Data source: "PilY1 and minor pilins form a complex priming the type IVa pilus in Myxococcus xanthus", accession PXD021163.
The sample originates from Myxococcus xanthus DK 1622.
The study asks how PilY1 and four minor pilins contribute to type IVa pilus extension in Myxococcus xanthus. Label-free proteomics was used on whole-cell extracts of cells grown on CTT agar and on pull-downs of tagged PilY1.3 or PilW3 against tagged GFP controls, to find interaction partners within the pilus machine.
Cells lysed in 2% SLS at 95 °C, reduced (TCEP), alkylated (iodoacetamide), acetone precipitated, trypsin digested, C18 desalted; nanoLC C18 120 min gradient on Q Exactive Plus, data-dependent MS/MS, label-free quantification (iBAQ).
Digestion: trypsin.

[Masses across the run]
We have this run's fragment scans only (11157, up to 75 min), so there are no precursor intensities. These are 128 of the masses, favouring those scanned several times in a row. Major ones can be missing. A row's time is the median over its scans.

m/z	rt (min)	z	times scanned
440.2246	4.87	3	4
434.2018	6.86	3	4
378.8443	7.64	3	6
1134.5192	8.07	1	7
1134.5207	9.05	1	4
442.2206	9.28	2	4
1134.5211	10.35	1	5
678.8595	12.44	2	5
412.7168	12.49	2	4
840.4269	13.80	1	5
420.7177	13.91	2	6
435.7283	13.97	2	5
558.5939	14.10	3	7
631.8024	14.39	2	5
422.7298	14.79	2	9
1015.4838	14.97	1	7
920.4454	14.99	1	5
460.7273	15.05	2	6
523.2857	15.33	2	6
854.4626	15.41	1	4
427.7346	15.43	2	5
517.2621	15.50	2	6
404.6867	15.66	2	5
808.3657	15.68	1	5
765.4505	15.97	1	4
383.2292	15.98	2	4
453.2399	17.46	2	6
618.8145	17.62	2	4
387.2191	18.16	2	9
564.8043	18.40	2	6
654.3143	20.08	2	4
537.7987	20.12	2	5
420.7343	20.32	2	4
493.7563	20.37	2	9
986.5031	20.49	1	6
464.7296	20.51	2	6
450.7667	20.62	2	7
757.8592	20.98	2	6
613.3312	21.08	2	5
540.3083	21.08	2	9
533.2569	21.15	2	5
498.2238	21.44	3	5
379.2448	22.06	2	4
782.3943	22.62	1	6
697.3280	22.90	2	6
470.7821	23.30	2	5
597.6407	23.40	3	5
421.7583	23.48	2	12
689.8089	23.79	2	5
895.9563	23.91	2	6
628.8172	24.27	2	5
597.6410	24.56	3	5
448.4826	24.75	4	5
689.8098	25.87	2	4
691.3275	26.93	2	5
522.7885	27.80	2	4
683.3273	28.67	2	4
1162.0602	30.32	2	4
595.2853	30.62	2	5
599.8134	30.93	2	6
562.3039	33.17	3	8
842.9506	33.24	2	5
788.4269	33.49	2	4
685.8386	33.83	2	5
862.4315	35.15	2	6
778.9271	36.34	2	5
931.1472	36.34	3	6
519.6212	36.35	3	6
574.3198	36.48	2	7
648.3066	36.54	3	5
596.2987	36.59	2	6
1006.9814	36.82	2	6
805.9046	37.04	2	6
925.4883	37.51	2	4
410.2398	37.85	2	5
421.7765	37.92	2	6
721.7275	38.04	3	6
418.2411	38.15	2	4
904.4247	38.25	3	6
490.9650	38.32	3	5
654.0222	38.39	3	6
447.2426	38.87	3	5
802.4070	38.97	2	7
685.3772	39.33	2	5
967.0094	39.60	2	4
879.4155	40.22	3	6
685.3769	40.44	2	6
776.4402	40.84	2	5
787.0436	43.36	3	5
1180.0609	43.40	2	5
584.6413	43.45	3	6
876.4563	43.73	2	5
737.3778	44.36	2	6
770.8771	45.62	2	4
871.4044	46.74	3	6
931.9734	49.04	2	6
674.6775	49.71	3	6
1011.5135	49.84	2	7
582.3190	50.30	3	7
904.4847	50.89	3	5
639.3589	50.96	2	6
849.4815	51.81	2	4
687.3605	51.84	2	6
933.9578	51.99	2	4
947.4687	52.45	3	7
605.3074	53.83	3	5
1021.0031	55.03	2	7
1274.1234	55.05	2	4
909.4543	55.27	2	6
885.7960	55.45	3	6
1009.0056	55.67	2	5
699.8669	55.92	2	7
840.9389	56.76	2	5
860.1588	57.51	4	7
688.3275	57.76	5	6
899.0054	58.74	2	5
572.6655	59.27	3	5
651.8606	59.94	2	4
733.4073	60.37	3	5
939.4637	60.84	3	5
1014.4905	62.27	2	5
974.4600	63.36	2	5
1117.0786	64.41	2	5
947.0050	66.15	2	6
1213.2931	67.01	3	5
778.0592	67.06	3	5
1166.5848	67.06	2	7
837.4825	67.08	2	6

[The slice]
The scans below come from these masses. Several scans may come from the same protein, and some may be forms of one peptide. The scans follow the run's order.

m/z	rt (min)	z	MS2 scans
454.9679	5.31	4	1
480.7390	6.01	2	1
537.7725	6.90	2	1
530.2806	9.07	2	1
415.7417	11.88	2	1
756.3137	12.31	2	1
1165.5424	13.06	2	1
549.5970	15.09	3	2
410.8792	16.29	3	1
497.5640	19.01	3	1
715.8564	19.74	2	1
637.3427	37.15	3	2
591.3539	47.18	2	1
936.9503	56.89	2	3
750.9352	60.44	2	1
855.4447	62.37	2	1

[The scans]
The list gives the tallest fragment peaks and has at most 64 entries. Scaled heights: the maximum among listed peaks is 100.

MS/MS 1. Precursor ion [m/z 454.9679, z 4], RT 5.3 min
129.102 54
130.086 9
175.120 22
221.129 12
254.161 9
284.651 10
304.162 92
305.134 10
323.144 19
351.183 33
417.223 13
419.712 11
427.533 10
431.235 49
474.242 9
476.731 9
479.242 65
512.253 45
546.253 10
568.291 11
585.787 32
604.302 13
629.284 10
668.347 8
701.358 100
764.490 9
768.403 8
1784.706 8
Explained peaks:
175.12: y_1 +R
304.16: y_2 +E
604.30: y_5 +GKD
701.36: y_6 +P
351.18: y_6^2+
419.71: y_7^2+ +H
476.73: y_8^2+ +N
512.25: y_9^2+ +A
585.79: y_10^2+ +F
546.25: b_6
629.28: b_7-H2O
323.14: int(ANH)
Proposed peptide: TKDGGSTFANHPGKDER, 98%

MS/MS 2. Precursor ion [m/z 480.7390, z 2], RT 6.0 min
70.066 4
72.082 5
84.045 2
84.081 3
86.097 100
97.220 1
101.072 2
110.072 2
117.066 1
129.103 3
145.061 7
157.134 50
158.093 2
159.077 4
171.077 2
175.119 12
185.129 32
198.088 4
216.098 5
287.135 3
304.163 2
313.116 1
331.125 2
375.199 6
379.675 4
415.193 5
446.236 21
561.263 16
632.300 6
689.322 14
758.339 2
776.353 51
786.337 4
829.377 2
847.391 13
Explained peaks:
175.12: y_1 +R
304.16: y_2 +E
375.20: y_3 +A
446.24: y_4 +A
561.26: y_5 +D
632.30: y_6 +A
689.32: y_7 +G
776.35: y_8 +S
847.39: y_9 +A
185.13: b_2 +LA
158.09: y_1-NH3
287.14: y_2-NH3
758.34: y_8-H2O
379.68: y_8-H2O^2+
829.38: y_9-H2O
415.19: y_9-H2O^2+
157.13: a_2
117.07: int(SG-CO)
145.06: int(SG)
159.08: int(AS)
198.09: int(ASG-H2O)
216.10: int(ASG)
331.13: int(SGAD)
84.05: Imm-E-H2O
86.10: Imm-L/I
Proposed peptide: LASGADAAER, 99%

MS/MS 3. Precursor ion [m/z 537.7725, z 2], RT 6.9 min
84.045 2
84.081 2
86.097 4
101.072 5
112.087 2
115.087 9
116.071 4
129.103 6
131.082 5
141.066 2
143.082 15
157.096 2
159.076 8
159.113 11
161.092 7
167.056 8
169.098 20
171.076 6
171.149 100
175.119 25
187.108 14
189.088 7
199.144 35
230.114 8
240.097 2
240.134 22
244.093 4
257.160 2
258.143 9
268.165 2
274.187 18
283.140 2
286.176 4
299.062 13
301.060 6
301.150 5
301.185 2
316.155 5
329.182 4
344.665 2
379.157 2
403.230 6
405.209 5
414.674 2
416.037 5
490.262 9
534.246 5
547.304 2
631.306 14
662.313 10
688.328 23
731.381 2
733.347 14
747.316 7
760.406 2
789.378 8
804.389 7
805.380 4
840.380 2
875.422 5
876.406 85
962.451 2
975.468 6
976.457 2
Explained peaks:
175.12: y_1 +R
405.21: y_3 +TE
534.25: y_4 +E
631.31: y_5 +P
316.16: y_5^2+
688.33: y_6 +G
344.67: y_6^2+
789.38: y_7 +T
876.41: y_8 +S
975.47: y_9 +V
199.14: b_2 +VV
286.18: b_3 +S
268.17: b_3-H2O
171.15: a_2
131.08: int(TG-CO)
141.07: int(TG-H2O)
159.08: int(TG)
159.11: int(VS-CO)
161.09: int(ST-CO)
169.10: int(VS-H2O)
171.08: int(ST-H2O)
187.11: int(VS)
189.09: int(ST)
84.05: Imm-E-H2O
112.09: Imm-R-NH3
Proposed peptide: VVSTGPETER, 99%

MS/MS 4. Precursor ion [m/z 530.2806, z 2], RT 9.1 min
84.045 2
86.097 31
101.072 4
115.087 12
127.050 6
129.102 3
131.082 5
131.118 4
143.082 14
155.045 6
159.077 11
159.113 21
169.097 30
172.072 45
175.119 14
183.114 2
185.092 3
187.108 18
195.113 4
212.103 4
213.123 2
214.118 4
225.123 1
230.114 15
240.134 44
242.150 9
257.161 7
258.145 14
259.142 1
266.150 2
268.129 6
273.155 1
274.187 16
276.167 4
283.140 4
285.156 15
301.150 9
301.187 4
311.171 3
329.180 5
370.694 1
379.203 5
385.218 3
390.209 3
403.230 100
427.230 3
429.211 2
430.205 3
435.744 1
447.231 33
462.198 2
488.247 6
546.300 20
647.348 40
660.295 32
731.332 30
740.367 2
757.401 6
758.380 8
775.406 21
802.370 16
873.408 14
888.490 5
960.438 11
Explained peaks:
175.12: y_1 +R
276.17: y_2 +T
390.21: y_3 +N
447.23: y_4 +G
546.30: y_5 +V
647.35: y_6 +T
775.41: y_7 +Q
888.49: y_8 +L
172.07: b_2 +GN
285.16: b_3 +L
259.14: y_2-NH3
430.21: y_4-NH3
757.40: y_7-H2O
758.38: y_7-NH3
379.20: y_7-H2O^2+
435.74: y_8-H2O^2+
155.05: b_2-NH3
268.13: b_3-NH3
257.16: a_3
240.13: int(TVG-H2O)
258.15: int(TVG)
311.17: int(QTV-H2O)
329.18: int(QTV)
84.05: Imm-Q-NH3
86.10: Imm-L/I
101.07: Imm-Q
Proposed peptide: GNLQTVGNTR, 99%

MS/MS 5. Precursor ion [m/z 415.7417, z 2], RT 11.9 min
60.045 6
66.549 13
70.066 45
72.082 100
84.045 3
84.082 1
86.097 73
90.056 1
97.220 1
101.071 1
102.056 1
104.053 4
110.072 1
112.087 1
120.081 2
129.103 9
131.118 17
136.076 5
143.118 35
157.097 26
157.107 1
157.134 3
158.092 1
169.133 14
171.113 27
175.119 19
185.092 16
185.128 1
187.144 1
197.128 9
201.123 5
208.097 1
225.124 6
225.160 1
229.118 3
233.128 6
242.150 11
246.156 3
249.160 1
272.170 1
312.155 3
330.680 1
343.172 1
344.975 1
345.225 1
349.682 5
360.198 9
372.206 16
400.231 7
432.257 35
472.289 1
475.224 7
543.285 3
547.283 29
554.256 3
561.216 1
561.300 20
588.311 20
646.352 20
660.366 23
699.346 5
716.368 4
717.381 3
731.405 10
Explained peaks:
175.12: y_1 +R
345.23: y_3 +LG
432.26: y_4 +S
547.28: y_5 +D
660.37: y_6 +I
171.11: b_2 +AV
157.11: y_1-H2O
158.09: y_1-NH3
143.12: a_2
201.12: int(SL)
229.12: int(ID)
60.05: Imm-S
72.08: Imm-V
86.10: Imm-L/I
112.09: Imm-R-NH3
Proposed peptide: AVIDSLGR, 60% / LGIEKDR, 10%

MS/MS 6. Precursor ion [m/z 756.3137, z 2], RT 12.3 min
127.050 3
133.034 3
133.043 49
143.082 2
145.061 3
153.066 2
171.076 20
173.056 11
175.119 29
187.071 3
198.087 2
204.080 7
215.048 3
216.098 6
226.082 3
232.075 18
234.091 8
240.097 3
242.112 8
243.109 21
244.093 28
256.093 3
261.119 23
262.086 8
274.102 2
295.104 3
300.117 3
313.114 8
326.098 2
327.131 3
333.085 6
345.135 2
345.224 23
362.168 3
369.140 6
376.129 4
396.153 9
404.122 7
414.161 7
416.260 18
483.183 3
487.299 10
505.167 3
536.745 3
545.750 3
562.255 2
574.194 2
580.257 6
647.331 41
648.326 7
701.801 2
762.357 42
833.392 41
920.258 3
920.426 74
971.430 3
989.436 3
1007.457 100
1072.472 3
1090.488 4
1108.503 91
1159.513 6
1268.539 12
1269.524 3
Explained peaks:
175.12: y_1 +R
345.22: y_3 +GL
416.26: y_4 +A
487.30: y_5 +A
647.33: y_6 +C[Carbamidomethyl]
762.36: y_7 +D
833.39: y_8 +A
920.43: y_9 +S
1007.46: y_10 +S
1108.50: y_11 +T
1268.54: y_12 +C[Carbamidomethyl]
173.06: b_2 +GD
244.09: b_3 +A
404.12: b_4 +C[Carbamidomethyl]
505.17: b_5 +T
989.44: y_10-H2O
1090.49: y_11-H2O
545.75: y_11-H2O^2+
226.08: b_3-H2O
574.19: b_6-H2O
145.06: a_2
216.10: a_3
376.13: a_4
143.08: int(AA)
187.07: int(DA)
204.08: int(AC[Carbamidomethyl]-CO)
232.08: int(AC[Carbamidomethyl])
234.09: int(C[Carbamidomethyl]T-CO)
256.09: int(SAD-H2O)
262.09: int(C[Carbamidomethyl]T)
274.10: int(SAD)
133.04: Imm-C(cam)
Proposed peptide: GDAC[Carbamidomethyl]TSSADC[Carbamidomethyl]AAGLR, 99%

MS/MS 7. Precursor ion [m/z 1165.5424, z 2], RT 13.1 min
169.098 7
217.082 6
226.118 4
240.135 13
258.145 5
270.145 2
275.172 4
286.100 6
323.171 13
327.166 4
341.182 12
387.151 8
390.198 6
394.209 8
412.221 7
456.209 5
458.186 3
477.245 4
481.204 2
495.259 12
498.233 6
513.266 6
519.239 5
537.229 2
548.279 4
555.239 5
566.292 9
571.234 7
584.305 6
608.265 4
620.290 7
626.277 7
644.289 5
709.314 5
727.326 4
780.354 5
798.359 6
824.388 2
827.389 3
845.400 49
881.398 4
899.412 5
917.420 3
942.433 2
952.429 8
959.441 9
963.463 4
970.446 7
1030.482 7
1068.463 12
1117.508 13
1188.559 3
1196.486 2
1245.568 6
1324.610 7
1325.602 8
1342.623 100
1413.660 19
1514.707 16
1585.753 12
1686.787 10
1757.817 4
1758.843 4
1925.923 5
Explained peaks:
275.17: y_2 +QK
390.20: y_3 +D
519.24: y_4 +E
620.29: y_5 +T
845.40: y_7 +PQ
959.44: y_8 +N
1030.48: y_9 +A
1117.51: y_10 +S
1188.56: y_11 +A
1245.57: y_12 +G
1342.62: y_13 +P
1413.66: y_14 +A
1514.71: y_15 +T
1585.75: y_16 +A
1686.79: y_17 +T
1757.82: y_18 +A
1925.92: y_20 +PA
963.46: y_20^2+
217.08: b_2 +TD
644.29: b_7
917.42: b_10 +TAT
258.15: y_2-NH3
827.39: y_7-H2O
1324.61: y_13-H2O
1325.60: y_13-NH3
286.10: b_3-H2O
387.15: b_4-H2O
555.24: b_6-H2O
626.28: b_7-H2O
727.33: b_8-H2O
798.36: b_9-H2O
899.41: b_10-H2O
970.45: b_11-H2O
169.10: int(PA)
226.12: int(PQ)
240.14: int(PAA)
270.15: int(TPA)
327.17: int(PQT)
341.18: int(TPAA)
412.22: int(PAATA)
456.21: int(PQTE)
498.23: int(PGASAN)
513.27: int(PAATAT)
571.23: int(PQTED)
Proposed peptide: TDSTPAATATAPGASANPQTEDQK, 99%

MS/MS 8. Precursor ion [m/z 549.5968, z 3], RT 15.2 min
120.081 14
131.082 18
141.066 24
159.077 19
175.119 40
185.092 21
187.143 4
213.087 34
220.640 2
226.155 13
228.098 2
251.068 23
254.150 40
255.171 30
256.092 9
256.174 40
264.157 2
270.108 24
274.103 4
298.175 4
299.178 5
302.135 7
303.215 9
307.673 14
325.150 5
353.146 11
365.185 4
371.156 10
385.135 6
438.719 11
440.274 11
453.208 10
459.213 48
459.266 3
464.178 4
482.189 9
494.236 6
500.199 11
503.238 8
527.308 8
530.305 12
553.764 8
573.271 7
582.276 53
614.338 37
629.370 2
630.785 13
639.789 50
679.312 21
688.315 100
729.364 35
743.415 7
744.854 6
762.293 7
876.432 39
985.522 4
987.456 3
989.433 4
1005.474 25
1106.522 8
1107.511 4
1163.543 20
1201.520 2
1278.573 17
Explained peaks:
175.12: y_1 +R
303.22: y_2 +K
440.27: y_3 +H
220.64: y_3^2+
527.31: y_4 +S
264.16: y_4^2+
614.34: y_5 +S
307.67: y_5^2+
729.36: y_6 +D
365.19: y_6^2+
876.43: y_7 +F
438.72: y_7^2+
1005.47: y_8 +E
503.24: y_8^2+
1106.52: y_9 +T
553.76: y_9^2+
1163.54: y_10 +G
582.28: y_10^2+
1278.57: y_11 +D
639.79: y_11^2+
688.32: y_12^2+ +P
459.21: y_12^3+
744.85: y_13^2+ +L
159.08: b_2 +GT
987.46: y_8-H2O
494.24: y_8-H2O^2+
573.27: y_10-H2O^2+
630.79: y_11-H2O^2+
679.31: y_12-H2O^2+
141.07: b_2-H2O
254.15: b_3-H2O
131.08: a_2
185.09: int(PD-CO)
213.09: int(PD)
256.09: int(DGT-H2O)
270.11: int(PDG)
274.10: int(DGT)
371.16: int(PDGT)
500.20: int(PDGTE)
120.08: Imm-F
Proposed peptide: GTLPDGTEFDSSHKR, 99%

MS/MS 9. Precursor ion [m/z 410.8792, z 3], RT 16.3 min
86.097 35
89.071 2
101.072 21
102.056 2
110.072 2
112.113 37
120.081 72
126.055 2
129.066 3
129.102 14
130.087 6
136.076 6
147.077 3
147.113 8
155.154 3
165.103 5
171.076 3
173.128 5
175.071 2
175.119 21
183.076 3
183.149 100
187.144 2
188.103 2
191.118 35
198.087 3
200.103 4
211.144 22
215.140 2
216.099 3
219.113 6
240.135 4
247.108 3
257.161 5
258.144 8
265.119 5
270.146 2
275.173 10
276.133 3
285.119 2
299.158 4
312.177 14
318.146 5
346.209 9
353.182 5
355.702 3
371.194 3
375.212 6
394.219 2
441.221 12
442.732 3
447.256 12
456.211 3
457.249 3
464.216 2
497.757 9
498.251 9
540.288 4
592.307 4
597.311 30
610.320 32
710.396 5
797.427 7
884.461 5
Explained peaks:
175.12: y_1 +R
312.18: y_2 +H
441.22: y_3 +E
540.29: y_4 +V
597.31: y_5 +G
299.16: y_5^2+
710.40: y_6 +L
355.70: y_6^2+
797.43: y_7 +S
884.46: y_8 +S
442.73: y_8^2+
219.11: b_2 +AF
497.76: y_9-H2O^2+
498.25: y_9-NH3^2+
191.12: a_2
147.08: int(SS-CO)
175.07: int(SS)
188.10: int(QS-CO)
198.09: int(QS-H2O)
216.10: int(QS)
240.14: int(SLG-H2O)
258.14: int(SLG)
276.13: int(FQ)
86.10: Imm-L/I
101.07: Imm-Q
102.06: Imm-E
110.07: Imm-H
120.08: Imm-F
Proposed peptide: AFQSSLGVEHR, 99%

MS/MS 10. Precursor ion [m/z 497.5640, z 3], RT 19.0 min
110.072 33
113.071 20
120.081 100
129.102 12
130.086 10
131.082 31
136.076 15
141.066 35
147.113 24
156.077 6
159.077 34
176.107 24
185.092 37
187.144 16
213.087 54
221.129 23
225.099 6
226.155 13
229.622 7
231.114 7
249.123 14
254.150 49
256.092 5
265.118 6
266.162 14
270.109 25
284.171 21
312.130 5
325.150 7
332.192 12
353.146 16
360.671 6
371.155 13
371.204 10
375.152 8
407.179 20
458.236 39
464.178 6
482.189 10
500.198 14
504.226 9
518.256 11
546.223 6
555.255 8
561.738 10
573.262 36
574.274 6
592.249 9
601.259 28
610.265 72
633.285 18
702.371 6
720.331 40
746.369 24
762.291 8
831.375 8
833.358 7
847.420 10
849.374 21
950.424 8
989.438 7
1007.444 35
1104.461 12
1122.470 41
Against scan 8, the neutral mass is about 156.10 Da lighter. Recurring here: scan 8's b_2. Moved by the same mass, divided by the ion's charge: scan 8's y_2 to 147.11 (y_1 here), y_3 to 284.17 (y_2 here), y_4 to 371.20 (y_3 here), y_5 to 458.24 (y_4 here), y_5^2+ to 229.62 (y_4^2+ here).
Explained peaks:
147.11: y_1 +K
284.17: y_2 +H
371.20: y_3 +S
458.24: y_4 +S
229.62: y_4^2+
573.26: y_5 +D
720.33: y_6 +F
360.67: y_6^2+
849.37: y_7 +E
950.42: y_8 +T
1007.44: y_9 +G
504.23: y_9^2+
1122.47: y_10 +D
561.74: y_10^2+
610.27: y_11^2+ +P
407.18: y_11^3+
159.08: b_2 +GT
129.10: y_1-H2O
130.09: y_1-NH3
266.16: y_2-H2O
555.26: y_5-H2O
989.44: y_9-H2O
1104.46: y_10-H2O
601.26: y_11-H2O^2+
141.07: b_2-H2O
254.15: b_3-H2O
131.08: a_2
185.09: int(PD-CO)
213.09: int(PD)
225.10: int(SH)
270.11: int(PDG)
312.13: int(SSH)
371.16: int(PDGT)
500.20: int(PDGTE)
110.07: Imm-H
120.08: Imm-F
Proposed peptide: GTLPDGTEFDSSHK, 99%

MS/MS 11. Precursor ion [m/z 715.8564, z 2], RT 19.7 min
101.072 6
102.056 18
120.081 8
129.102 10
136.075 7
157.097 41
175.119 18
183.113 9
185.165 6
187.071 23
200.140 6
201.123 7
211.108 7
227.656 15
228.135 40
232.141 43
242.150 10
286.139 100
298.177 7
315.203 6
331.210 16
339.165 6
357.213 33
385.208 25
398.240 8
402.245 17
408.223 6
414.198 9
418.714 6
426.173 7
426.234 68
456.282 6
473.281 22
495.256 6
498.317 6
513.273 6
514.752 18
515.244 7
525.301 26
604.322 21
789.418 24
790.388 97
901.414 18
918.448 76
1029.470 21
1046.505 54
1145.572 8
Explained peaks:
175.12: y_1 +R
232.14: y_2 +G
331.21: y_3 +V
402.25: y_4 +A
473.28: y_5 +A
604.32: y_6 +M
790.39: y_8 +GE
918.45: y_9 +Q
1046.51: y_10 +Q
1145.57: y_11 +V
157.10: b_2 +VG
286.14: b_3 +E
385.21: b_4 +V
1029.47: b_10
901.41: y_9-NH3
514.75: y_10-H2O^2+
515.24: y_10-NH3^2+
495.26: b_5-H2O
129.10: a_2
357.21: a_4
187.07: int(GE)
200.14: int(VQ-CO)
228.14: int(VQ)
242.15: int(AAV)
414.20: int(GEVQ)
101.07: Imm-Q
102.06: Imm-E
Proposed peptide: VGEVQQGEMAAVGR, 99%

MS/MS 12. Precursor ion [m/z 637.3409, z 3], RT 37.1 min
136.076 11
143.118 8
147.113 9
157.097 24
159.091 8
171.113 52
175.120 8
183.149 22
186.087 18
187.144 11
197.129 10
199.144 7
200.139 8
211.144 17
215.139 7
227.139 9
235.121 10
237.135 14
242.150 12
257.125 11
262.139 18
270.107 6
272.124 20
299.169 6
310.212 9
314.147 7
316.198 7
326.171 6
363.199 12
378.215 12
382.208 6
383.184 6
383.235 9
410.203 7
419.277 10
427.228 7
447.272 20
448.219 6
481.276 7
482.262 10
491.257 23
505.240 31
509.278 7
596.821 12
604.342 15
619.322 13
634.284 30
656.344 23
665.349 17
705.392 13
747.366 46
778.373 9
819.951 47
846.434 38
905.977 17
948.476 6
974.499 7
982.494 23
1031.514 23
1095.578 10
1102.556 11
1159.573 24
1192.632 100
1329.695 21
Explained peaks:
175.12: y_1 +R
363.20: y_3 +TS
491.26: y_4 +Q
604.34: y_5 +L
705.39: y_6 +T
982.49: y_9 +GGY
1095.58: y_10 +L
1192.63: y_11 +P
596.82: y_11^2+
1329.70: y_12 +H
665.35: y_12^2+
819.95: y_15^2+ +PIV
905.98: y_17^2+ +GD
157.10: b_2 +VG
272.12: b_3 +D
482.26: b_5 +PI
656.34: y_12-H2O^2+
270.11: int(GDP)
310.21: int(PIV)
326.17: int(DPI)
447.27: int(PIVH)
136.08: Imm-Y
Proposed peptide: VGDPIVHPLGGYTLQTSR, 99%

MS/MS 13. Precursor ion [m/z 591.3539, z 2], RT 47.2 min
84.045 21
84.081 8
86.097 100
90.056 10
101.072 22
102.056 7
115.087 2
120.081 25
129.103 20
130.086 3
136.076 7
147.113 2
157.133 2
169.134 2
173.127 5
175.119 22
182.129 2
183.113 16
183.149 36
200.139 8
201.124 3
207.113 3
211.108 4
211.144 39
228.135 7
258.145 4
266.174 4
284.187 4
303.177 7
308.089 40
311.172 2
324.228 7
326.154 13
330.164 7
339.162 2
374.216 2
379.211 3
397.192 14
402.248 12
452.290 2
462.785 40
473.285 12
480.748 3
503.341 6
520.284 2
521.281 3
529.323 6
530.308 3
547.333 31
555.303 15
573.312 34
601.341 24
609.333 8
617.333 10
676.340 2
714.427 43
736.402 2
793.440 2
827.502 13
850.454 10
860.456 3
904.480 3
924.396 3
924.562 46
Explained peaks:
175.12: y_1 +R
303.18: y_2 +Q
402.25: y_3 +V
473.29: y_4 +A
601.34: y_5 +Q
714.43: y_6 +L
827.50: y_7 +L
924.56: y_8 +P
462.79: y_8^2+
258.15: b_3 +SGL
324.23: int(LPL)
452.29: int(PLLQ)
84.05: Imm-Q-NH3
86.10: Imm-L/I
101.07: Imm-Q
Proposed peptide: SGLPLLQAVQR, 99%

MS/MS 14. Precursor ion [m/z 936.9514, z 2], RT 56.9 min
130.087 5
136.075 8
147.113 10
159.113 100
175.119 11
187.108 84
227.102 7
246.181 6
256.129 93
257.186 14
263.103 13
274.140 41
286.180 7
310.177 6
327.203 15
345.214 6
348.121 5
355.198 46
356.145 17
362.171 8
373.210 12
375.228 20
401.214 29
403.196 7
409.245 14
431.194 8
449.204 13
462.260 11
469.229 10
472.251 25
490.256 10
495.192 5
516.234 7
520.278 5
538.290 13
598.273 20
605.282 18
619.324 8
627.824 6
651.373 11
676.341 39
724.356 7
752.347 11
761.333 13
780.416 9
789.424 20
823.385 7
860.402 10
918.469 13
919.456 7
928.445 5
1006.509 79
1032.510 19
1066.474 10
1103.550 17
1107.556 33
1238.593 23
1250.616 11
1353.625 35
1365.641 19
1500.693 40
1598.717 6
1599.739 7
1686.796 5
Explained peaks:
147.11: y_1 +K
246.18: y_2 +V
409.25: y_3 +Y
538.29: y_4 +E
651.37: y_5 +L
780.42: y_6 +E
1006.51: y_8 +PE
1107.56: y_9 +T
1238.59: y_10 +M
1353.63: y_11 +D
1500.69: y_12 +F
1686.80: y_14 +SV
187.11: b_2 +SV
274.14: b_3 +S
373.21: b_4 +V
520.28: b_5 +F
130.09: y_1-NH3
256.13: b_3-H2O
355.20: b_4-H2O
159.11: a_2
345.21: a_4
928.45: precursor-NH3^2+
227.10: int(PE)
263.10: int(FD)
348.12: int(DMT)
356.15: int(PEE)
362.17: int(VFD)
449.20: int(SVFD)
469.23: int(PEEL)
495.19: int(FDMT)
598.27: int(PEELE)
761.33: int(PEELEY)
136.08: Imm-Y
Proposed peptide: SVSVFDMTPEELEYVK, 99%

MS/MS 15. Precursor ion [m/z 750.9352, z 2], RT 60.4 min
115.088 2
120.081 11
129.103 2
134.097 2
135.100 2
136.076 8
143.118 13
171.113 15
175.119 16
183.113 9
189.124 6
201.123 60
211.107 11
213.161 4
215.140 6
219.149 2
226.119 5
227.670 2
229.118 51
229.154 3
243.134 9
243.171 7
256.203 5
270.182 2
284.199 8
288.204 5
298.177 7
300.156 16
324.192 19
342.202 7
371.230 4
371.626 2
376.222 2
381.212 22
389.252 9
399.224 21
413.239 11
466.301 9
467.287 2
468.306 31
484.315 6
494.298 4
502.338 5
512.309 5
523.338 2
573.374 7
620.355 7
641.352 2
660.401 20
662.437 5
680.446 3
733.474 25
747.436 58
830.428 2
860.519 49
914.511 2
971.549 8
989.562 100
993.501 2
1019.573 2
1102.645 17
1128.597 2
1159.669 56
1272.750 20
Explained peaks:
175.12: y_1 +R
288.20: y_2 +L
389.25: y_3 +T
502.34: y_4 +L
573.37: y_5 +A
660.40: y_6 +S
747.44: y_7 +S
860.52: y_8 +L
989.56: y_9 +E
1102.65: y_10 +I
1159.67: y_11 +G
1272.75: y_12 +L
229.12: b_2 +EV
342.20: b_3 +L
399.22: b_4 +G
512.31: b_5 +I
641.35: b_6 +E
971.55: y_9-H2O
211.11: b_2-H2O
324.19: b_3-H2O
381.21: b_4-H2O
494.30: b_5-H2O
201.12: a_2
371.23: a_4
484.32: a_5
143.12: int(LG-CO)
171.11: int(LG)
213.16: int(VL)
215.14: int(LT)
243.13: int(IE)
270.18: int(VLG)
284.20: int(LGI)
300.16: int(GIE)
413.24: int(LGIE)
Proposed peptide: EVLGIELSSALTLR, 99%

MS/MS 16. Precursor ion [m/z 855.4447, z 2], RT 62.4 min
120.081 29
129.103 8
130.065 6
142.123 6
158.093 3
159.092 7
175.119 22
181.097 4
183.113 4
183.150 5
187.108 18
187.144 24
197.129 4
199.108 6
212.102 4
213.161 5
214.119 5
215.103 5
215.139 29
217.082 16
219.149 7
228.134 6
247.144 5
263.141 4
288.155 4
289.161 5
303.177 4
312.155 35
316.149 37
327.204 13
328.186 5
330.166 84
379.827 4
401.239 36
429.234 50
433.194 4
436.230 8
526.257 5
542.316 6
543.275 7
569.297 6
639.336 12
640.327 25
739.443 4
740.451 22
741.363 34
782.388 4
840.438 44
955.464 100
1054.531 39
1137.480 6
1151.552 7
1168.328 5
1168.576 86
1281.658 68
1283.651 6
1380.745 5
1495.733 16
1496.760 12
Explained peaks:
175.12: y_1 +R
289.16: y_2 +N
436.23: y_3 +F
640.33: y_5 +GF
741.36: y_6 +T
840.44: y_7 +V
955.46: y_8 +D
1054.53: y_9 +V
1168.58: y_10 +N
1281.66: y_11 +L
215.14: b_2 +IT
330.17: b_3 +D
429.23: b_4 +V
542.32: b_5 +L
158.09: y_1-NH3
1151.55: y_10-NH3
197.13: b_2-H2O
312.16: b_3-H2O
639.34: b_6-NH3
187.14: a_2
401.24: a_4
187.11: int(DV-CO)
213.16: int(VL)
214.12: int(NV)
215.10: int(DV)
217.08: int(TD)
228.13: int(LN)
316.15: int(TDV)
327.20: int(VLN)
328.19: int(DVL)
120.08: Imm-F
Proposed peptide: ITDVLNVDVTGFFNR, 99%

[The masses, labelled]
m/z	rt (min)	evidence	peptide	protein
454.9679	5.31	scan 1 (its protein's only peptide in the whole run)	TKDGGSTFANHPGKDER	Peptidase, M48 family (Q1DEL8) (rests on one peptide)
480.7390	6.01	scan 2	LASGADAAER	Outer membrane protein beta-barrel domain-containing protein (Q1D992)
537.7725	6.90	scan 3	VVSTGPETER	TonB family protein (Q1DE39)
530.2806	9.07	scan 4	GNLQTVGNTR	TonB family protein (Q1DE39)
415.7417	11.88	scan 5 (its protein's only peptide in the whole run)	AVIDSLGR (uncertain)	Rhs family protein (Q1D087), if the peptide is right (rests on one peptide)
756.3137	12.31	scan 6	GDAC[Carbamidomethyl]TSSADC[Carbamidomethyl]AAGLR	Lipoprotein (Q1DAV7)
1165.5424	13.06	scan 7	TDSTPAATATAPGASANPQTEDQK	Peptidyl-prolyl cis-trans isomerase (Q1CWK0)
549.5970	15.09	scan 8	GTLPDGTEFDSSHKR	Peptidyl-prolyl cis-trans isomerase (Q1CWK0)
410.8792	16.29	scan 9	AFQSSLGVEHR	TonB family protein (Q1DE39)
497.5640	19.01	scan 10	GTLPDGTEFDSSHK	Peptidyl-prolyl cis-trans isomerase (Q1CWK0)
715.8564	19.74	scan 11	VGEVQQGEMAAVGR	Patatin-like phospholipase family protein (Q1DCU7)
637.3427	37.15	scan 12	VGDPIVHPLGGYTLQTSR	Lipoprotein (Q1DAV7)
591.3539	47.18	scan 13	SGLPLLQAVQR	Patatin-like phospholipase family protein (Q1DCU7)
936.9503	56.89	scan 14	SVSVFDMTPEELEYVK	Peptidyl-prolyl cis-trans isomerase (Q1CWK0)
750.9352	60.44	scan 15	EVLGIELSSALTLR	TonB family protein (Q1DE39)
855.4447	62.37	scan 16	ITDVLNVDVTGFFNR	TonB family protein (Q1DE39)

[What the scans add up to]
- Scans 3, 4, 9, 15 and 16: 5 peptides of TonB family protein (MXAN_0821, Q1DE39). These scans cover residues 468-477, 534-547, 616-625 and 676-701 of its 920 residues.
- Scans 6 and 12: 2 peptides of Lipoprotein (MXAN_1981, Q1DAV7). These scans cover residues 109-123 and 469-486 of its 497 residues.
- Scans 7, 8, 10 and 14: 4 peptides of Peptidyl-prolyl cis-trans isomerase (MXAN_7110, Q1CWK0). These scans cover residues 22-45, 57-72 and 159-173 of its 259 residues.
- Scans 11 and 13: 2 peptides of Patatin-like phospholipase family protein (MXAN_1269, Q1DCU7). These scans cover residues 398-408 and 449-462 of its 612 residues.